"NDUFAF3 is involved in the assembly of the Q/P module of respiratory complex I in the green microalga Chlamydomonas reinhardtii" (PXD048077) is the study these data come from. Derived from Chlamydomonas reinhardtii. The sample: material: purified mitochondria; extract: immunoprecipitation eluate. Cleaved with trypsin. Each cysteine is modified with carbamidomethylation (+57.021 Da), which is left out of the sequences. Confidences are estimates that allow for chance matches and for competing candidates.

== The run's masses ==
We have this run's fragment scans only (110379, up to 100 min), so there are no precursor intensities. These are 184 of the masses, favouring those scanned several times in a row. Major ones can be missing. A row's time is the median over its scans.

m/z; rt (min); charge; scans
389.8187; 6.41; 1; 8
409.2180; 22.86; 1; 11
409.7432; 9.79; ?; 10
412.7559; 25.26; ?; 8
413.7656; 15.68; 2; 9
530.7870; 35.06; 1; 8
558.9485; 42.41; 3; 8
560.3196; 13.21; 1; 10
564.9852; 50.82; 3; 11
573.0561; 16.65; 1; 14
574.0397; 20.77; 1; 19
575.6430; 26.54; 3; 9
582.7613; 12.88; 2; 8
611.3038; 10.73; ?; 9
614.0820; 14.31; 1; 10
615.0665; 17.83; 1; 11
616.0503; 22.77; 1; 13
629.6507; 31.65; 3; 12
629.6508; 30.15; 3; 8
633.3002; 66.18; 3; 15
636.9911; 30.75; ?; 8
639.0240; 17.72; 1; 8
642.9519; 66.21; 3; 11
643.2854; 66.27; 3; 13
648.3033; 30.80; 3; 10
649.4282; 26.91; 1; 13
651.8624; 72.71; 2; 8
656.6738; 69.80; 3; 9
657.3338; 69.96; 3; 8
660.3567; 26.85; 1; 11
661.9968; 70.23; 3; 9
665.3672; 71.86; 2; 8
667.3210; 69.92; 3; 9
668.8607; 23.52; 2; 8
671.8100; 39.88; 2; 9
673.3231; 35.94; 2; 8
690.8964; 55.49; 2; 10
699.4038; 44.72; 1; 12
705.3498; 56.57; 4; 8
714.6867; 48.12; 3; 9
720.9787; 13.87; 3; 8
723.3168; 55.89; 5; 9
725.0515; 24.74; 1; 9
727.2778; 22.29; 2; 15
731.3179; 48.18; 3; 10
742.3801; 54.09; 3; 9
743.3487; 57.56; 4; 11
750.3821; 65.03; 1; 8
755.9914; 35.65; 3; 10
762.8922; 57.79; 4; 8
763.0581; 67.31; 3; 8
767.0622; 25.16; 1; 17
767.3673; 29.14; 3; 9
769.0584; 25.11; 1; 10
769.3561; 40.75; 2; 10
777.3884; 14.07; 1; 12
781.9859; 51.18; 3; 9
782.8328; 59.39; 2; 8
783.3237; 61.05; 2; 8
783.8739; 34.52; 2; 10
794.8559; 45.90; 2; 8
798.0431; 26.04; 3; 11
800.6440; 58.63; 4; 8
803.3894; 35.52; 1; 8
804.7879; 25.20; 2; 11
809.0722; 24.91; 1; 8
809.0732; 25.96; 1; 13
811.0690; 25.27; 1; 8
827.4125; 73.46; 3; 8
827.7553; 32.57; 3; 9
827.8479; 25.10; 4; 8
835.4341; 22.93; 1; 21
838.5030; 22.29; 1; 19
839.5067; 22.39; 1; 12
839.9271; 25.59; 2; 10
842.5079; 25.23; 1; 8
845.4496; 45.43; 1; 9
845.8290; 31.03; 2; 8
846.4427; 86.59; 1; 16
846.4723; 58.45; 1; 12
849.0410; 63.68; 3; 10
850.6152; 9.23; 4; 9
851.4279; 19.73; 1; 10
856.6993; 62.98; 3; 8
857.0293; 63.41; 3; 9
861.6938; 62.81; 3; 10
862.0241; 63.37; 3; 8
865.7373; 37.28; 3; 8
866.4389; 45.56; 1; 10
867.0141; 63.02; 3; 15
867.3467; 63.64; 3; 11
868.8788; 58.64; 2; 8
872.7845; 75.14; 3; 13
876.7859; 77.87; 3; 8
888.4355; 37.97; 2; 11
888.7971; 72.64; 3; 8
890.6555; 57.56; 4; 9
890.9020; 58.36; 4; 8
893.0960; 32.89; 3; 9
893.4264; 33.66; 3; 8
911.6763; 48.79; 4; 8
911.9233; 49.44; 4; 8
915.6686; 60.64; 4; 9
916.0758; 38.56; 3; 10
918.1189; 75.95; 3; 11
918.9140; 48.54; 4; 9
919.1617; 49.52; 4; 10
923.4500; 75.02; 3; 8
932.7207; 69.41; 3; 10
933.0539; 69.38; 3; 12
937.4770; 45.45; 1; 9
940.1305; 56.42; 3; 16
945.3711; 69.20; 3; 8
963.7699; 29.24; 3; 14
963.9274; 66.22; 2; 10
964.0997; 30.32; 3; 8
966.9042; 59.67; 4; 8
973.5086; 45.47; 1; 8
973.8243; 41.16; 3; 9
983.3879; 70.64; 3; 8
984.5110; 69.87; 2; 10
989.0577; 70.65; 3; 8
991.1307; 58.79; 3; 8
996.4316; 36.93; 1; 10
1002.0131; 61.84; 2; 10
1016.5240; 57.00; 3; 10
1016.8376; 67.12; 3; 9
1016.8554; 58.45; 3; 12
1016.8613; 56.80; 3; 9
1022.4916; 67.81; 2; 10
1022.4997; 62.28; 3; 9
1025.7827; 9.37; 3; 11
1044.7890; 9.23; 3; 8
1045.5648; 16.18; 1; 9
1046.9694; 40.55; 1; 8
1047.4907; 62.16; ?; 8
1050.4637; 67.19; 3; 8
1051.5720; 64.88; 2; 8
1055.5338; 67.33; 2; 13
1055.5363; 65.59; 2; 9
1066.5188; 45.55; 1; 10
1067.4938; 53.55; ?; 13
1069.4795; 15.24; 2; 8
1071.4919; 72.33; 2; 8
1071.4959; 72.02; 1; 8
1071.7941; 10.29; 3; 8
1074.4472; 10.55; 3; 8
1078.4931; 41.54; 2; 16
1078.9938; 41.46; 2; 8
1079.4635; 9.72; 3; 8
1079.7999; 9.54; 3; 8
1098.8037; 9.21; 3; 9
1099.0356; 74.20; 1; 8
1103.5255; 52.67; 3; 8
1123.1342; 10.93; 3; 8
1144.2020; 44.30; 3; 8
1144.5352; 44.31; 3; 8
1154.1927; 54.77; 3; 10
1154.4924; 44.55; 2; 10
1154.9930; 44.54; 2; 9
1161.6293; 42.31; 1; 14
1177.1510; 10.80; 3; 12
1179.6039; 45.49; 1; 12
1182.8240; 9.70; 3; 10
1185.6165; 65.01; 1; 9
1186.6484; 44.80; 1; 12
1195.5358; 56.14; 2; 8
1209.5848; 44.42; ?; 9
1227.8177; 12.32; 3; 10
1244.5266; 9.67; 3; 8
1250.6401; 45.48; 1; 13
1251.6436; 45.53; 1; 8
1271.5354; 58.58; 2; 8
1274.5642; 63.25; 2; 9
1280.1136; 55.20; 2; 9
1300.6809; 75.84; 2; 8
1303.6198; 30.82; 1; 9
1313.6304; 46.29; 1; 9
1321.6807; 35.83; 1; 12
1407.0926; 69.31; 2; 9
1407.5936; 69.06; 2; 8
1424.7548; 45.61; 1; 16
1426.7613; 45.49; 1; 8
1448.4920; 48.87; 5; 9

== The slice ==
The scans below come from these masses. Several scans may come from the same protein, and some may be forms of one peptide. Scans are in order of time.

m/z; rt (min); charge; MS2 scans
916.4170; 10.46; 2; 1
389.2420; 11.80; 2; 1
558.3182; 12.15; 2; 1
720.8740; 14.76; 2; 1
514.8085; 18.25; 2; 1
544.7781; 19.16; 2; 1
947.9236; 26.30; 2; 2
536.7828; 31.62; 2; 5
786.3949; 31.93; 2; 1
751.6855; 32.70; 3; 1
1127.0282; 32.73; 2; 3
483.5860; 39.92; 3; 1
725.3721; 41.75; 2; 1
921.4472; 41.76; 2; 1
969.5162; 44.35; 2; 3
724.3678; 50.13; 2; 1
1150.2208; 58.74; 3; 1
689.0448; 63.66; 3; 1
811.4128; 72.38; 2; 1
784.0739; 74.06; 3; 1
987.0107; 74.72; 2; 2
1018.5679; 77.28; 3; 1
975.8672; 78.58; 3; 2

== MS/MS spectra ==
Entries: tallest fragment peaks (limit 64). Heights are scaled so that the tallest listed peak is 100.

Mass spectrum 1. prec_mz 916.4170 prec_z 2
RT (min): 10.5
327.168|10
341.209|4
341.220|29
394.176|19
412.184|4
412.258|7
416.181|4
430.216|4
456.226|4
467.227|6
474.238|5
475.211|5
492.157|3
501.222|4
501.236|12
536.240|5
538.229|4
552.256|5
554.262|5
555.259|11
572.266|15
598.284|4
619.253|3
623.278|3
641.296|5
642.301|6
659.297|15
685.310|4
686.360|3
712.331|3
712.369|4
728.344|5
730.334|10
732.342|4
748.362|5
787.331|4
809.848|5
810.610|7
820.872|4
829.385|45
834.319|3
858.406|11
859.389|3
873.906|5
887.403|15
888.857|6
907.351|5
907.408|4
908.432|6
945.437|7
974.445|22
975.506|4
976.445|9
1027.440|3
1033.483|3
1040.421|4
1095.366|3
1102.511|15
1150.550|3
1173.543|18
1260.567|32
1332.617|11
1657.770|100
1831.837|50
Marked peaks: 327.168 [int(PSAA)]; 341.220 [y3]; 412.184 [b5-18]; 412.258 [y4]; 501.236 [b6]; 554.262 [b7-18]; 572.266 [b7]; 641.296 [b8-18]; 659.297 [b8]; 712.331 [b9-18]; 728.344 [y16-18^2]; 730.334 [b9]; 820.872 [y18-17^2]; 829.385 [y18^2]; 858.406 [b10]; 887.403 [y9]; 907.408 [parent-18^2]; 945.437 [b11]; 974.445 [y10]; 1102.511 [y11]; 1173.543 [y12]; 1260.567 [y13]; 1657.770 [y18]; 1831.837 [parent]
Likeliest peptide: SSPSAAASAQSSDDSAAPPK
ID confidence: strong, 90%
Protein: NAD-dependent epimerase/dehydratase domain-containing protein (CHLRE_03g199150v5, A0A2K3DZJ9)

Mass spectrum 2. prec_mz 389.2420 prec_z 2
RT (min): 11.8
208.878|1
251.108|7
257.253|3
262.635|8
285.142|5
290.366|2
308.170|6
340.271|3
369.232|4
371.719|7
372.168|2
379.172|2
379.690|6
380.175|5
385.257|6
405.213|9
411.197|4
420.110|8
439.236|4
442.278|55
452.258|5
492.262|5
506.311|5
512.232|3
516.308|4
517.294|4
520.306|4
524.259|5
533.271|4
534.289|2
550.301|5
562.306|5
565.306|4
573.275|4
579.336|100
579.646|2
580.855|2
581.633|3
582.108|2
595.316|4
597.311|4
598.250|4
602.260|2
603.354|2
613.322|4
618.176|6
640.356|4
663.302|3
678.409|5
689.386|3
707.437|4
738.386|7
Marked peaks: 308.170 [int(HGL)]; 385.257 [y3]; 442.278 [y4]; 506.311 [b5]; 562.306 [y5-17]; 579.336 [y5]; 603.354 [b6]; 678.409 [y6]
Likeliest peptide: VVHGLPR
ID confidence: very strong, 99%
Protein: NADH-ubiquinone oxidoreductase chain 4 (ND4, P20113)

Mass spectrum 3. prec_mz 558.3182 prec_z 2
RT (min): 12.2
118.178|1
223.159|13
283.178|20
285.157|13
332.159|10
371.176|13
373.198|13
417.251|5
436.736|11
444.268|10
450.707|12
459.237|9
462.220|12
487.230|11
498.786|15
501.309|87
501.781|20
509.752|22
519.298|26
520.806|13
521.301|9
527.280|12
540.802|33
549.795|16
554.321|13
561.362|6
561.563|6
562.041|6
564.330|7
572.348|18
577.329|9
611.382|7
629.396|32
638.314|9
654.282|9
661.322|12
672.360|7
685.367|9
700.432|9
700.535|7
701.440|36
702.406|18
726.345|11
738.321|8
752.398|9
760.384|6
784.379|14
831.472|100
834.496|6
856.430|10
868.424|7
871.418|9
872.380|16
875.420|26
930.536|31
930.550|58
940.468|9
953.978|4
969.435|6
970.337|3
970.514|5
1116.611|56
Marked peaks: 283.178 [int(KPG)]; 285.157 [b3]; 459.237 [a5]; 487.230 [b5]; 501.309 [y5]; 549.795 [parent-17^2]; 611.382 [y6-18]; 629.396 [y6]; 700.432 [y7]; 831.472 [y8]; 856.430 [b9]; 930.550 [y9]
Likeliest peptide: GQVMAKPGSIK
ID confidence: very strong, 99%
Protein: Elongation factor Tu (CHLRE_06g259150v5, A0A2K3DML6)

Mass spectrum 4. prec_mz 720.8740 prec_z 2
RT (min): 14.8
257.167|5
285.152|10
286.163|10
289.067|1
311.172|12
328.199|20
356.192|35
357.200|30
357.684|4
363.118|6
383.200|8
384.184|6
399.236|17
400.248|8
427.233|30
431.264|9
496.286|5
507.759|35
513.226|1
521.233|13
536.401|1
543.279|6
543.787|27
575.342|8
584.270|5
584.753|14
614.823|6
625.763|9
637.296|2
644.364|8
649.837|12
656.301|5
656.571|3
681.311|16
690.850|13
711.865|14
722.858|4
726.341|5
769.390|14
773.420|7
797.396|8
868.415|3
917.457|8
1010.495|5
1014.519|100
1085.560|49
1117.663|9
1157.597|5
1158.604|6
Marked peaks: 285.152 [b4]; 311.172 [int(AAAP)]; 328.199 [a5]; 356.192 [b5]; 399.236 [a6]; 427.233 [b6]; 431.264 [y5]; 507.759 [y12^2]; 513.226 [int(PGSEAA)]; 543.279 [y13^2]; 644.364 [y8]; 649.837 [y16^2]; 711.865 [parent-18^2]; 773.420 [y9]; 868.415 [b11]; 917.457 [y11]; 1010.495 [b13]; 1014.519 [y12]; 1085.560 [y13]
Likeliest peptide: AAAAAAPGSEAAAAAAAK
ID confidence: very strong, 99%
Protein: Mitochondrial proton/calcium exchanger protein (CHLRE_15g639150v5, A0A2K3CWS2)

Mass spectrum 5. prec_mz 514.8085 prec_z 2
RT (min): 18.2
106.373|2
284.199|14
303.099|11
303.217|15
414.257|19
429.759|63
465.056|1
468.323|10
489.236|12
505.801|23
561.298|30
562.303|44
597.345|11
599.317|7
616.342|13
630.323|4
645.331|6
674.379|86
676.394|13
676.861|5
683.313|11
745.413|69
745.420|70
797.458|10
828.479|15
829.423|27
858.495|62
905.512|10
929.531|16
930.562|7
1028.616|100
Marked peaks: 284.199 [b3]; 303.217 [y2]; 429.759 [y7^2]; 468.323 [b5]; 505.801 [parent-18^2]; 561.298 [y4]; 674.379 [y5]; 745.420 [y6]; 858.495 [y7]; 929.531 [y8]; 1028.616 [parent]
Likeliest peptide: VAIAIEEKR
ID confidence: very strong, 99%
Protein: NADH dehydrogenase [ubiquinone] 1 beta subcomplex subunit 7 (CHLRE_06g278188v5, Q6UKY7)

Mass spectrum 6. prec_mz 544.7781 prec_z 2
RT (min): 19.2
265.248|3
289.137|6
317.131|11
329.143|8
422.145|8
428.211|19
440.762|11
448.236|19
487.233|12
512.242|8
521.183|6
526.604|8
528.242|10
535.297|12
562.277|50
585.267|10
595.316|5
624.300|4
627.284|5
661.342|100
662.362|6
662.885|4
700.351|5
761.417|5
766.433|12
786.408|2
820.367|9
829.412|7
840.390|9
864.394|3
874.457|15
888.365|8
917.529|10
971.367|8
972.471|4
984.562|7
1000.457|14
Marked peaks: 329.143 [b3]; 428.211 [b4]; 448.236 [y3]; 487.233 [int(VNW[Oxidation]A)]; 562.277 [y4]; 624.300 [b6-17]; 661.342 [y5]; 874.457 [y7]; 972.471 [y8-17]
Likeliest peptide: VDNVVNW[Oxidation]AR
ID confidence: moderate, 70%
Close rivals: anything else [very weak, 30%]
Protein: NADH:ubiquinone oxidoreductase subunit 10 (CHLRE_12g492300v5, Q6V9B0), if the peptide is right

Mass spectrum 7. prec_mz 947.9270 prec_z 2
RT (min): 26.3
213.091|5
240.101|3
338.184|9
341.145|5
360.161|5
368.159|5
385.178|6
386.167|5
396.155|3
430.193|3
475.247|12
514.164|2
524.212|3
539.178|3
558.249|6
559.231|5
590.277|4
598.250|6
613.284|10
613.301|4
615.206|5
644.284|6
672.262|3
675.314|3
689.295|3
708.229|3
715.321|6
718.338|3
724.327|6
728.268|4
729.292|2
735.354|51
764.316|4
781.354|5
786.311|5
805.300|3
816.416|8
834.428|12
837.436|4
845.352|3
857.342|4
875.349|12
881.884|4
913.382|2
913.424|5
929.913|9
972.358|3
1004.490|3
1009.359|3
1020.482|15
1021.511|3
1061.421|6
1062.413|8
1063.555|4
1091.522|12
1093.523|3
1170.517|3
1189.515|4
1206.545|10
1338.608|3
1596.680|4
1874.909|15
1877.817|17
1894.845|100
Marked peaks: 338.184 [y2]; 386.167 [int(QEQ)]; 430.193 [b4]; 475.247 [y3]; 558.249 [b5]; 672.262 [b6-17]; 689.295 [b6]; 718.338 [y5-17]; 724.327 [y12-18^2]; 735.354 [y5]; 786.311 [b7-18]; 834.428 [y6]; 857.342 [b8-18]; 875.349 [b8]; 1020.482 [y8]; 1061.421 [b10]; 1091.522 [y9]; 1189.515 [y10-17]; 1206.545 [y10]; 1894.845 [parent]
Likeliest peptide: ATQEQMDAADVPYHYR
ID confidence: very strong, 99%
Protein: NADH dehydrogenase [ubiquinone] 1 beta subcomplex subunit 7 (CHLRE_06g278188v5, Q6UKY7)

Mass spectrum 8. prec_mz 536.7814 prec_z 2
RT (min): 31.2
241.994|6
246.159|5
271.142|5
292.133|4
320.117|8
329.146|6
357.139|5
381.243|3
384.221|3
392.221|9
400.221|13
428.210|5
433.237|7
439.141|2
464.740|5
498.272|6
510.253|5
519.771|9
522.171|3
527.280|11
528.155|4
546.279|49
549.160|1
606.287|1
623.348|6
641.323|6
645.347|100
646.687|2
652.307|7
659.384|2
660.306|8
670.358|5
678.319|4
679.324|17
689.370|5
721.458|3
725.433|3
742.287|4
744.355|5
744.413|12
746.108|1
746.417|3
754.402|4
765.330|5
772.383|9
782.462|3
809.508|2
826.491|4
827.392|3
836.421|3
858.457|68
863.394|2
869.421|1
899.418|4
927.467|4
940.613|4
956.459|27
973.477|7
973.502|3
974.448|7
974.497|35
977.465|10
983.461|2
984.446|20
Marked peaks: 246.159 [y2]; 329.146 [b3]; 400.221 [a4]; 428.210 [b4]; 510.253 [b5-17]; 527.280 [b5]; 546.279 [y4]; 641.323 [b6]; 645.347 [y5]; 744.413 [y6]; 827.392 [b7]; 858.457 [y7]; 956.459 [y8-17]; 973.477 [y8]
Likeliest peptide: VDNVVNWAR
ID confidence: very strong, 99%
Protein: NADH:ubiquinone oxidoreductase subunit 10 (CHLRE_12g492300v5, Q6V9B0)

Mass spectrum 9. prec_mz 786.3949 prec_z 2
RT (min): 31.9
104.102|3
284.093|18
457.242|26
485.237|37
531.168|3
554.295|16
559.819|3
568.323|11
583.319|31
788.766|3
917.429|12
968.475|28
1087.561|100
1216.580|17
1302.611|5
Marked peaks: 485.237 [b5]; 554.295 [y4]; 917.429 [b9]; 1087.561 [y9]; 1216.580 [y10]
Likeliest peptide: GNALEPATYTEHLR
ID confidence: strong, 90%
Protein: NAD-dependent epimerase/dehydratase domain-containing protein (CHLRE_03g199150v5, A0A2K3DZJ9)

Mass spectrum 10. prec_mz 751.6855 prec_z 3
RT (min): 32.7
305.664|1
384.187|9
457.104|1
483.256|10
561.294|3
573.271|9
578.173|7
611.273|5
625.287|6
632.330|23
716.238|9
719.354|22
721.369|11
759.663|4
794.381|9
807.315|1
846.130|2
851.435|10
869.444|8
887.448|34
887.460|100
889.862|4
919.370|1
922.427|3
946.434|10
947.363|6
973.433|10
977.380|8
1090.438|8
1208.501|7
Marked peaks: 561.294 [y5]; 573.271 [b6]; 632.330 [y6]; 719.354 [y7]; 869.444 [y9-18]; 887.460 [y9]; 946.434 [b9-18]; 1208.501 [b11]
Likeliest peptide: MLVDGGVEYEDGTPASASQQAK
ID confidence: strong, 90%
Protein: Cytochrome c1 (cyc1, Q9FQ96)

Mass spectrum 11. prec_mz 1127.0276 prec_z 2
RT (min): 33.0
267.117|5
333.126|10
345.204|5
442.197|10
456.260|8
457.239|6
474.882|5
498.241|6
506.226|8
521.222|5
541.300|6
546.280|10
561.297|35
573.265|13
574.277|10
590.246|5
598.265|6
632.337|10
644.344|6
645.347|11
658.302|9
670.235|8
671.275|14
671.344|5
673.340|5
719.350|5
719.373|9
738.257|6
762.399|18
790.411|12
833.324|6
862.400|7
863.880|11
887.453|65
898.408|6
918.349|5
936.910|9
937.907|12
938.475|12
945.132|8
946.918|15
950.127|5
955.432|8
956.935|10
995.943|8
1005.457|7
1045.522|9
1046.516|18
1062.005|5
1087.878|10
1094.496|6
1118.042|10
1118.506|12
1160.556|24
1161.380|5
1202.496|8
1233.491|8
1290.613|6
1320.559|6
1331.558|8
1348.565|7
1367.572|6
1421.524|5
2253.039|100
The same neutral mass as scan 10, in a different charge state and at about the same time. Shared peaks include scan 10's b6, y5, y6 and y9.
Marked peaks: 456.260 [y4-18]; 457.239 [y4-17]; 498.241 [b5-18]; 521.222 [int(VEYE)]; 561.297 [y5]; 573.265 [b6]; 632.337 [y6]; 719.373 [y7]; 790.411 [y8]; 887.453 [y9]; 946.918 [y19-17^2]; 955.432 [y19^2]; 995.943 [y20-18^2]; 1045.522 [y11]; 1118.506 [parent-17^2]; 1160.556 [y12]; 1348.565 [b13-18]; 2253.039 [parent]
Likeliest peptide: MLVDGGVEYEDGTPASASQQAK
ID confidence: strong, 90%
Protein: Cytochrome c1 (cyc1, Q9FQ96)

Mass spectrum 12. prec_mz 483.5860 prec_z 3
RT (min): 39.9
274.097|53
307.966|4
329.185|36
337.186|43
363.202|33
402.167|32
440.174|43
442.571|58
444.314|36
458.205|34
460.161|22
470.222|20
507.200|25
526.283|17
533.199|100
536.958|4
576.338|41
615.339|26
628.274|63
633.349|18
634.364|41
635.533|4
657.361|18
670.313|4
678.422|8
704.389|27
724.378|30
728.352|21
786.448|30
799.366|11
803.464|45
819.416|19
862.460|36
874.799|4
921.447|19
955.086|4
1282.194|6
Marked peaks: 402.167 [b4]; 533.199 [b5]; 576.338 [y5]; 615.339 [y6-18]; 628.274 [b6-18]; 633.349 [y6]; 704.389 [y7]; 786.448 [y8-17]; 799.366 [b8-17]; 803.464 [y8]
Likeliest peptide: QSDAMIVAGTLTNK
ID confidence: strong, 90%
Protein: NADH:ubiquinone oxidoreductase subunit 10 (CHLRE_12g492300v5, Q6V9B0)

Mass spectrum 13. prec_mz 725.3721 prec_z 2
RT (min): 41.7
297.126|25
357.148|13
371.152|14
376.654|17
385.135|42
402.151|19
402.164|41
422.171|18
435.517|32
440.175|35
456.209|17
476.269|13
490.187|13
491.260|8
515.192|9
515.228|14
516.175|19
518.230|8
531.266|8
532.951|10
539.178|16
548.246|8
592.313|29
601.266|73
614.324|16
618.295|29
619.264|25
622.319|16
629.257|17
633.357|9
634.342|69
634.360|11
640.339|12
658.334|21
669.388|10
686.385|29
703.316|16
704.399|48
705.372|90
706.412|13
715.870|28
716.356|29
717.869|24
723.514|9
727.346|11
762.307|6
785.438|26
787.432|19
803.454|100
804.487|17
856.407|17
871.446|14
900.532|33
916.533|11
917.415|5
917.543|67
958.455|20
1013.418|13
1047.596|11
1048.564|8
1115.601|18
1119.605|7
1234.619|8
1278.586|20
Relative to scan 12, this peptide measures about 0.99 Da heavier. Shared peaks include that scan's b4. Moved by the same mass: that scan's y6 to 634.342, y7 to 705.372.
Marked peaks: 385.135 [b4-17]; 402.164 [b4]; 476.269 [y4]; 515.192 [b5-18]; 516.175 [b5-17]; 629.257 [b6-17]; 634.342 [y6]; 705.372 [y7]; 716.356 [parent-18^2]; 727.346 [b7-18]; 787.432 [y8-17]; 917.543 [y9]; 1048.564 [y10]; 1119.605 [y11]; 1234.619 [y12]
Likeliest peptide: QSDAMIVAGTLTN[Deamidated]K
ID confidence: strong, 90%
Close rivals: QSDAMIVAGTLTNK isolated at M+1 [very weak, 5%]
A deamidated peptide is hard to tell from a heavier isotope of the unmodified one.
Protein: NADH:ubiquinone oxidoreductase subunit 10 (CHLRE_12g492300v5, Q6V9B0)

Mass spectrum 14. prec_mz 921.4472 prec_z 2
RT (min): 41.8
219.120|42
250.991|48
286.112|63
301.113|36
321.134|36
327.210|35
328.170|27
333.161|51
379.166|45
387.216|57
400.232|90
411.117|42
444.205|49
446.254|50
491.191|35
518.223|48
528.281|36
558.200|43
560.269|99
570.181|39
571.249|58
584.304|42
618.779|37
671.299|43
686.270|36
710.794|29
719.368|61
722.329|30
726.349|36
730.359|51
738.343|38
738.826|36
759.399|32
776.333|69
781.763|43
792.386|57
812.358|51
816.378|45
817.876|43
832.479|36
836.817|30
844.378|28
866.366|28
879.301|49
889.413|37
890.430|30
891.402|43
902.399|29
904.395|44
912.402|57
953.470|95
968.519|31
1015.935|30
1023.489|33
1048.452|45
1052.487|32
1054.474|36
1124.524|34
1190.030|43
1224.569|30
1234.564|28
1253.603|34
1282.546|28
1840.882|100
Marked peaks: 400.232 [y3]; 518.223 [y8-17^2]; 560.269 [y4]; 719.368 [b6]; 776.333 [y6]; 889.413 [y7]; 953.470 [b8]; 1052.487 [y8]; 1234.564 [y10-17]
Likeliest peptide: VLNTYQAYLTDCPQR
ID confidence: strong, 90%
Protein: proline dehydrogenase (CHLRE_16g648350v5, A0A2K3CSN7)

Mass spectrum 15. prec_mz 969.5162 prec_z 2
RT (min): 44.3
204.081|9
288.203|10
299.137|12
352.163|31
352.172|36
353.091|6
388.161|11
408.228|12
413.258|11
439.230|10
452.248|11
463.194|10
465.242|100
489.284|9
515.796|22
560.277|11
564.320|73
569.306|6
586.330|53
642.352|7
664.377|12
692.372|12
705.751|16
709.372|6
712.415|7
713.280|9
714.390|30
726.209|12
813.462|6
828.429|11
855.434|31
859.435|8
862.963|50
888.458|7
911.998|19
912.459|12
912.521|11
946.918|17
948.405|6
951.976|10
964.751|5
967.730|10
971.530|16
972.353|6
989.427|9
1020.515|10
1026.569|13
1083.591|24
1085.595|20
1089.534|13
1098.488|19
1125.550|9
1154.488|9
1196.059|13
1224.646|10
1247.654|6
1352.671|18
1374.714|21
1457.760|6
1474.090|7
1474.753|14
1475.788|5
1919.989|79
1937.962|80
Marked peaks: no ion series assigned
Likeliest peptide: none found

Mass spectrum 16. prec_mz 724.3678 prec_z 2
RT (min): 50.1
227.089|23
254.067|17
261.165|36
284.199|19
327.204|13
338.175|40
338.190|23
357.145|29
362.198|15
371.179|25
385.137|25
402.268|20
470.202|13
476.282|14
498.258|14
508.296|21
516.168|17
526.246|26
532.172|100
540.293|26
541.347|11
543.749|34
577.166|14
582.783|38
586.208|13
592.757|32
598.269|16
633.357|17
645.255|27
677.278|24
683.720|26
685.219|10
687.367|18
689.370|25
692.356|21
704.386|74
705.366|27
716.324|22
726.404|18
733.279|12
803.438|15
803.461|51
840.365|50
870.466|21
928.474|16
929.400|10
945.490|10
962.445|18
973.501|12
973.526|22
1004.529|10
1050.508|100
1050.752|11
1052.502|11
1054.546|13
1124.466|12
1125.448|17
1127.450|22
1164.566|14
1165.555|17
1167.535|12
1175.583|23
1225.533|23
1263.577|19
Marked peaks: 284.199 [int(IVA)]; 362.198 [y3]; 385.137 [b4]; 532.172 [b5]; 633.357 [y6]; 645.255 [b6]; 687.367 [y7-17]; 692.356 [parent-64^2]; 704.386 [y7]; 803.461 [y8]
Likeliest peptide: Q[Ammonia-loss]SDAM[Oxidation]IVAGTLTNK
ID confidence: very weak, 35%
Close rivals: AVLNPLCQVDYR [very weak, 5%]; anything else [weak, 60%]
More than one sequence is compatible with the scan.
Protein: NADH:ubiquinone oxidoreductase subunit 10 (CHLRE_12g492300v5, Q6V9B0), if the peptide is right

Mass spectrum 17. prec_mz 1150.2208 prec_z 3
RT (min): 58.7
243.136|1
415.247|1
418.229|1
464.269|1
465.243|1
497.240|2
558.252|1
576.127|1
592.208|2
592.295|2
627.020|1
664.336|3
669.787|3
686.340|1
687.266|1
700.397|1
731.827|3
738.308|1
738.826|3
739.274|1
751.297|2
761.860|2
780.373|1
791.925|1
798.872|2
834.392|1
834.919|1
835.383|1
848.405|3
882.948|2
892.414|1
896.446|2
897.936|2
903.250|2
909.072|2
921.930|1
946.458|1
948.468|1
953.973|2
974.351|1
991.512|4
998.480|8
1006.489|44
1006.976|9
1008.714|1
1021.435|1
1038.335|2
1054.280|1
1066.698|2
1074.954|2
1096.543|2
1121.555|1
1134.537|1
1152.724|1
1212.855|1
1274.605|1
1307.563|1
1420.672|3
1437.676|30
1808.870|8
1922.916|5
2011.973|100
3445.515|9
Marked peaks: 686.340 [b7-18]; 1006.489 [y18^2]; 1096.543 [b11]; 1274.605 [y12]; 1420.672 [y13-17]; 1437.676 [y13]; 2011.973 [b19]
Likeliest peptide: SFGTPTLFGTSVEIYLPNSYMPKGEGESGINR
ID confidence: weak, 60%
Close rivals: anything else [weak, 40%]
Protein: Uncharacterized 341.7 kDa protein in psbD-psbC intergenic region (Q32065), if the peptide is right

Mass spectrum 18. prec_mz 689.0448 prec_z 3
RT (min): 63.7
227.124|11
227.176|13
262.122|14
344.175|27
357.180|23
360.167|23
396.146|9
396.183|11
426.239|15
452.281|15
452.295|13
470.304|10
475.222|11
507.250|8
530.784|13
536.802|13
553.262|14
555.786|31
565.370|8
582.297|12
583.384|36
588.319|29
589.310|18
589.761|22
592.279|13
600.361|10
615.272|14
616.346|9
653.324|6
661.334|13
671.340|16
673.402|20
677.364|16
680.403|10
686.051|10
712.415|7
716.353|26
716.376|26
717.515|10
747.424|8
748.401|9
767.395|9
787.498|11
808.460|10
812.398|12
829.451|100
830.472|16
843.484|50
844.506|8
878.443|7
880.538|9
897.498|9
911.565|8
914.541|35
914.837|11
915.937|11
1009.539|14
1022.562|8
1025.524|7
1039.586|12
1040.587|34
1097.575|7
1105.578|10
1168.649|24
Marked peaks: 227.176 [b2]; 357.180 [int(IEN)]; 452.281 [b5-18]; 470.304 [b5]; 475.222 [y4]; 565.370 [b6-18]; 583.384 [b6]; 588.319 [y5]; 677.364 [y12^2]; 680.403 [int(PILQID)]; 712.415 [b7]; 716.376 [y6]; 808.460 [b8-18]; 829.451 [y7]; 897.498 [b9]; 1009.539 [b10-17]; 1022.562 [y9-17]; 1039.586 [y9]; 1105.578 [b11-18]; 1168.649 [y10]
Likeliest peptide: IIAATIENAQ[Deamidated]PILQIDNAR
ID confidence: strong, 85%
Close rivals: IIAATIENAQPILQIDNAR isolated at M+1 [very weak, 5%]
A deamidated peptide is hard to tell from a heavier isotope of the unmodified one.

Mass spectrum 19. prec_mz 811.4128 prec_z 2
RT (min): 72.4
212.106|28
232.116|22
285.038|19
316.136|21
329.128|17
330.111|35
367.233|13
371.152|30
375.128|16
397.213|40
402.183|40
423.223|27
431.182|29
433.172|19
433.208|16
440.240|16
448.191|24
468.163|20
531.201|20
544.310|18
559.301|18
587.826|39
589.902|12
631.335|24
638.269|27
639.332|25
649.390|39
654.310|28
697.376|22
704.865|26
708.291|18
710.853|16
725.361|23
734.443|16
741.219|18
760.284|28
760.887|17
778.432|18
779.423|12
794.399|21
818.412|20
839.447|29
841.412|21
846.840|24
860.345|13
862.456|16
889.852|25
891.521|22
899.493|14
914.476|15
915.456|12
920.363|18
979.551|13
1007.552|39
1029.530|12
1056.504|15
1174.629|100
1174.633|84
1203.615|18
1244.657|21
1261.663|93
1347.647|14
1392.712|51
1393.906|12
Marked peaks: 212.106 [b2-18]; 423.223 [y3]; 448.191 [b4]; 587.826 [y10^2]; 631.335 [y11^2]; 639.332 [int(PADLEL)]; 649.390 [y5]; 760.887 [y13^2]; 778.432 [y6]; 891.521 [y7]; 1174.633 [y10]; 1261.663 [y11]; 1392.712 [y12]
Likeliest peptide: TQMSPADLELLFEK
ID confidence: very strong, 99%
Protein: Mitochondrial proton/calcium exchanger protein (CHLRE_15g639150v5, A0A2K3CWS2)

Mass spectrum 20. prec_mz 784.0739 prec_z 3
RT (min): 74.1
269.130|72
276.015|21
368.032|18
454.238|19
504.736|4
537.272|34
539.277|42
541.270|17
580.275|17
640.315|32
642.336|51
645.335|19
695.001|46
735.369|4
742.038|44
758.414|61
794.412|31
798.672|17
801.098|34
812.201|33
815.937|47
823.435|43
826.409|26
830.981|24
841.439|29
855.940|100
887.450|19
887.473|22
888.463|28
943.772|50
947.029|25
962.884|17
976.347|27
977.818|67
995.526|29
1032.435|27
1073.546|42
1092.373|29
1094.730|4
Marked peaks: 454.238 [b5]; 537.272 [y9^2]; 541.270 [b6]; 645.335 [y6]; 758.414 [y7]; 794.412 [b9]; 855.940 [y16^2]; 887.450 [y8]; 1073.546 [y9]
Likeliest peptide: AAVDPSVPGGVIDVWELEAAAQR
ID confidence: strong, 90%
Protein: NAD-dependent epimerase/dehydratase domain-containing protein (CHLRE_03g199150v5, A0A2K3DZJ9)

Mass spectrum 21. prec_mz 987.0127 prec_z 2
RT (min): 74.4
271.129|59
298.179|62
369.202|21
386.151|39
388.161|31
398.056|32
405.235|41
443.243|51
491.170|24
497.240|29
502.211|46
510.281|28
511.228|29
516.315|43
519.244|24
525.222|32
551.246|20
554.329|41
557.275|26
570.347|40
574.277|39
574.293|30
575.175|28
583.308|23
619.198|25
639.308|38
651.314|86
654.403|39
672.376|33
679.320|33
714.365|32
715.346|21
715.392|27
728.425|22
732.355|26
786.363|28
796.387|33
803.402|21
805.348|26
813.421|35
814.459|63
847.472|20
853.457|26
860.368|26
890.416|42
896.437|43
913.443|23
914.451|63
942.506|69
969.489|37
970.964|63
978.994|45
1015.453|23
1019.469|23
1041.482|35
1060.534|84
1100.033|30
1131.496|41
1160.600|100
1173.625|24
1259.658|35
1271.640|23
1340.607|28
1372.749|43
Marked peaks: 388.161 [b4]; 502.211 [b5]; 714.365 [b7]; 796.387 [b8-17]; 813.421 [b8]; 1160.600 [y11]; 1259.658 [y12]; 1372.749 [y13]
Likeliest peptide: ACGVNVLVDNAETLLGATR
ID confidence: strong, 90%
Protein: proline dehydrogenase (CHLRE_16g648350v5, A0A2K3CSN7)

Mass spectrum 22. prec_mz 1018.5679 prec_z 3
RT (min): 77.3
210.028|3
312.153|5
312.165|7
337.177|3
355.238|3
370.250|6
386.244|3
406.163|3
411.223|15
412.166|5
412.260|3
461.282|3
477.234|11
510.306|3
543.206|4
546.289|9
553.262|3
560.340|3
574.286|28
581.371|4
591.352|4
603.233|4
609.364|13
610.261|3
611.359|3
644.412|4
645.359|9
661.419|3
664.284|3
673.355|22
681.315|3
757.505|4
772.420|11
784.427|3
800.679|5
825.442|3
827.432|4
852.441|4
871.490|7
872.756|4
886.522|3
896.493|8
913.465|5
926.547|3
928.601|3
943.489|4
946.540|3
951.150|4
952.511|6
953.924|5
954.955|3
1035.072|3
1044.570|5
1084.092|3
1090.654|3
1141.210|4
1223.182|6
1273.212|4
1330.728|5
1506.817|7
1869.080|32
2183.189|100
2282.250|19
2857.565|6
Marked peaks: 312.153 [int(PVD)]; 386.244 [y3-17]; 411.223 [int(VPVD)]; 412.166 [int(PGCP)]; 477.234 [int(VDVY)]; 553.262 [int(PPTAEG)]; 574.286 [int(PVDVY)]; 591.352 [b6-18]; 609.364 [b6]; 610.261 [int(PGCPPT)]; 644.412 [y5]; 673.355 [int(PVDVYV)]; 757.505 [y6]; 772.420 [b7]; 871.490 [b8]; 886.522 [y16^2]; 926.547 [y17-17^2]; 952.511 [y26^3]; 1035.072 [y19-17^2]; 1090.654 [y9]; 1223.182 [y22^2]; 1869.080 [y17]; 2183.189 [y20]; 2282.250 [y21]
Likeliest peptide: VVPVDVYVPGCPPTAEGLLYGLLQLQKK
ID confidence: strong, 90%
Protein: NADH:ubiquinone oxidoreductase subunit 10 (CHLRE_12g492300v5, Q6V9B0)

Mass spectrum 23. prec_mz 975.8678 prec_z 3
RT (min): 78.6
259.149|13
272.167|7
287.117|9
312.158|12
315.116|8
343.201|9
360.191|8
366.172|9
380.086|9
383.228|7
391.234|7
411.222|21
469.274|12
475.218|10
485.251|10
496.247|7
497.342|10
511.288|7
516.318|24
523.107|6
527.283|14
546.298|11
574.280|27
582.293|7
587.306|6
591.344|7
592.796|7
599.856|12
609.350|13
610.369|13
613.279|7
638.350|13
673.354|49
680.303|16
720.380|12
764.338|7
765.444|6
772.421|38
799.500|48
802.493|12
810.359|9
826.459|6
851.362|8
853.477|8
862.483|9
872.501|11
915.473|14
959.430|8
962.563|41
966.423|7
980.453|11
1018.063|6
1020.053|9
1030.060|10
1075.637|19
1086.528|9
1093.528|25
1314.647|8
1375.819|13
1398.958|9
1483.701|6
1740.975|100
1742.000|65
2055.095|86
Against scan 22, the neutral mass is about 128.10 Da lighter. Shared peaks include that scan's b6 and b7. Moved by the same mass: that scan's y5 to 516.318 (y4 here), y9 to 962.563 (y8 here), y17 to 1740.975 (y16 here), y20 to 2055.095 (y19 here).
Marked peaks: 360.191 [int(YVP)]; 411.222 [int(VPVD)]; 516.318 [y4]; 591.344 [b6-18]; 609.350 [b6]; 673.354 [int(PVDVYV)]; 765.444 [y14-17^2]; 772.421 [b7]; 799.500 [y7]; 853.477 [b8-18]; 862.483 [y16-17^2]; 962.563 [y8]; 1075.637 [y9]; 1740.975 [y16]; 2055.095 [y19]
Likeliest peptide: VVPVDVYVPGCPPTAEGLLYGLLQLQK
ID confidence: strong, 90%
Protein: NADH:ubiquinone oxidoreductase subunit 10 (CHLRE_12g492300v5, Q6V9B0)

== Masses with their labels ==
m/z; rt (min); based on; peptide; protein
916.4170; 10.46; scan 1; SSPSAAASAQSSDDSAAPPK; NAD-dependent epimerase/dehydratase domain-containing protein (A0A2K3DZJ9)
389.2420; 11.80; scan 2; VVHGLPR; ND4
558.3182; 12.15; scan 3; GQVMAKPGSIK; Elongation factor Tu (A0A2K3DML6)
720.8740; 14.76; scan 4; AAAAAAPGSEAAAAAAAK; Mitochondrial proton/calcium exchanger protein (A0A2K3CWS2)
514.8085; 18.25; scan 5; VAIAIEEKR; NADH dehydrogenase [ubiquinone] 1 beta subcomplex subunit 7 (Q6UKY7)
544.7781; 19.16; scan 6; VDNVVNW[Oxidation]AR (uncertain); NADH:ubiquinone oxidoreductase subunit 10 (Q6V9B0), if the peptide is right
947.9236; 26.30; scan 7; ATQEQMDAADVPYHYR; NADH dehydrogenase [ubiquinone] 1 beta subcomplex subunit 7 (Q6UKY7)
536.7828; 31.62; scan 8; VDNVVNWAR; NADH:ubiquinone oxidoreductase subunit 10 (Q6V9B0)
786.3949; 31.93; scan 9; GNALEPATYTEHLR; NAD-dependent epimerase/dehydratase domain-containing protein (A0A2K3DZJ9)
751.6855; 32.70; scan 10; MLVDGGVEYEDGTPASASQQAK; cyc1
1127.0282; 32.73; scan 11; MLVDGGVEYEDGTPASASQQAK; cyc1
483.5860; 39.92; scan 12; QSDAMIVAGTLTNK; NADH:ubiquinone oxidoreductase subunit 10 (Q6V9B0)
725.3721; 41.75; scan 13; QSDAMIVAGTLTN[Deamidated]K; NADH:ubiquinone oxidoreductase subunit 10 (Q6V9B0)
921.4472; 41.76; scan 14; VLNTYQAYLTDCPQR; proline dehydrogenase (A0A2K3CSN7)
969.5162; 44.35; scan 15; unknown; -
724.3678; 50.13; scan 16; Q[Ammonia-loss]SDAM[Oxidation]IVAGTLTNK (only a guess); NADH:ubiquinone oxidoreductase subunit 10 (Q6V9B0), if the peptide is right
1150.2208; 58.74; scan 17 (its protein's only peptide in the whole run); SFGTPTLFGTSVEIYLPNSYMPKGEGESGINR (uncertain); Uncharacterized 341.7 kDa protein in psbD-psbC intergenic region (Q32065), if the peptide is right (rests on one peptide)
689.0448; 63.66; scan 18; IIAATIENAQ[Deamidated]PILQIDNAR; -
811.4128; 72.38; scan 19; TQMSPADLELLFEK; Mitochondrial proton/calcium exchanger protein (A0A2K3CWS2)
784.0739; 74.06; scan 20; AAVDPSVPGGVIDVWELEAAAQR; NAD-dependent epimerase/dehydratase domain-containing protein (A0A2K3DZJ9)
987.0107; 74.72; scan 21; ACGVNVLVDNAETLLGATR; proline dehydrogenase (A0A2K3CSN7)
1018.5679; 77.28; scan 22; VVPVDVYVPGCPPTAEGLLYGLLQLQKK; NADH:ubiquinone oxidoreductase subunit 10 (Q6V9B0)
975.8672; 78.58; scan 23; VVPVDVYVPGCPPTAEGLLYGLLQLQK; NADH:ubiquinone oxidoreductase subunit 10 (Q6V9B0)

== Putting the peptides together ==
- Scans 1, 9 and 20: 3 peptides of NAD-dependent epimerase/dehydratase domain-containing protein (CHLRE_03g199150v5, A0A2K3DZJ9). These scans cover residues 35-54, 104-117 and 267-289 of its 293 residues.
- Scans 4 and 19: 2 peptides of Mitochondrial proton/calcium exchanger protein (CHLRE_15g639150v5, A0A2K3CWS2). These scans cover residues 655-672 and 840-853 of its 932 residues.
- Scans 5 and 7: 2 peptides of NADH dehydrogenase [ubiquinone] 1 beta subcomplex subunit 7 (CHLRE_06g278188v5, Q6UKY7). These scans cover residues 12-27 and 71-79 of its 86 residues.
- Scans 8, 12, 13, 22 and 23: 4 peptides of NADH:ubiquinone oxidoreductase subunit 10 (CHLRE_12g492300v5, Q6V9B0). These scans cover residues 18-26, 67-80 and 124-151 of its 164 residues. Scans 6 and 16 may belong here too.
- Scans 14 and 21: 2 peptides of proline dehydrogenase (CHLRE_16g648350v5, A0A2K3CSN7). These scans cover residues 252-270 and 624-638 of its 846 residues.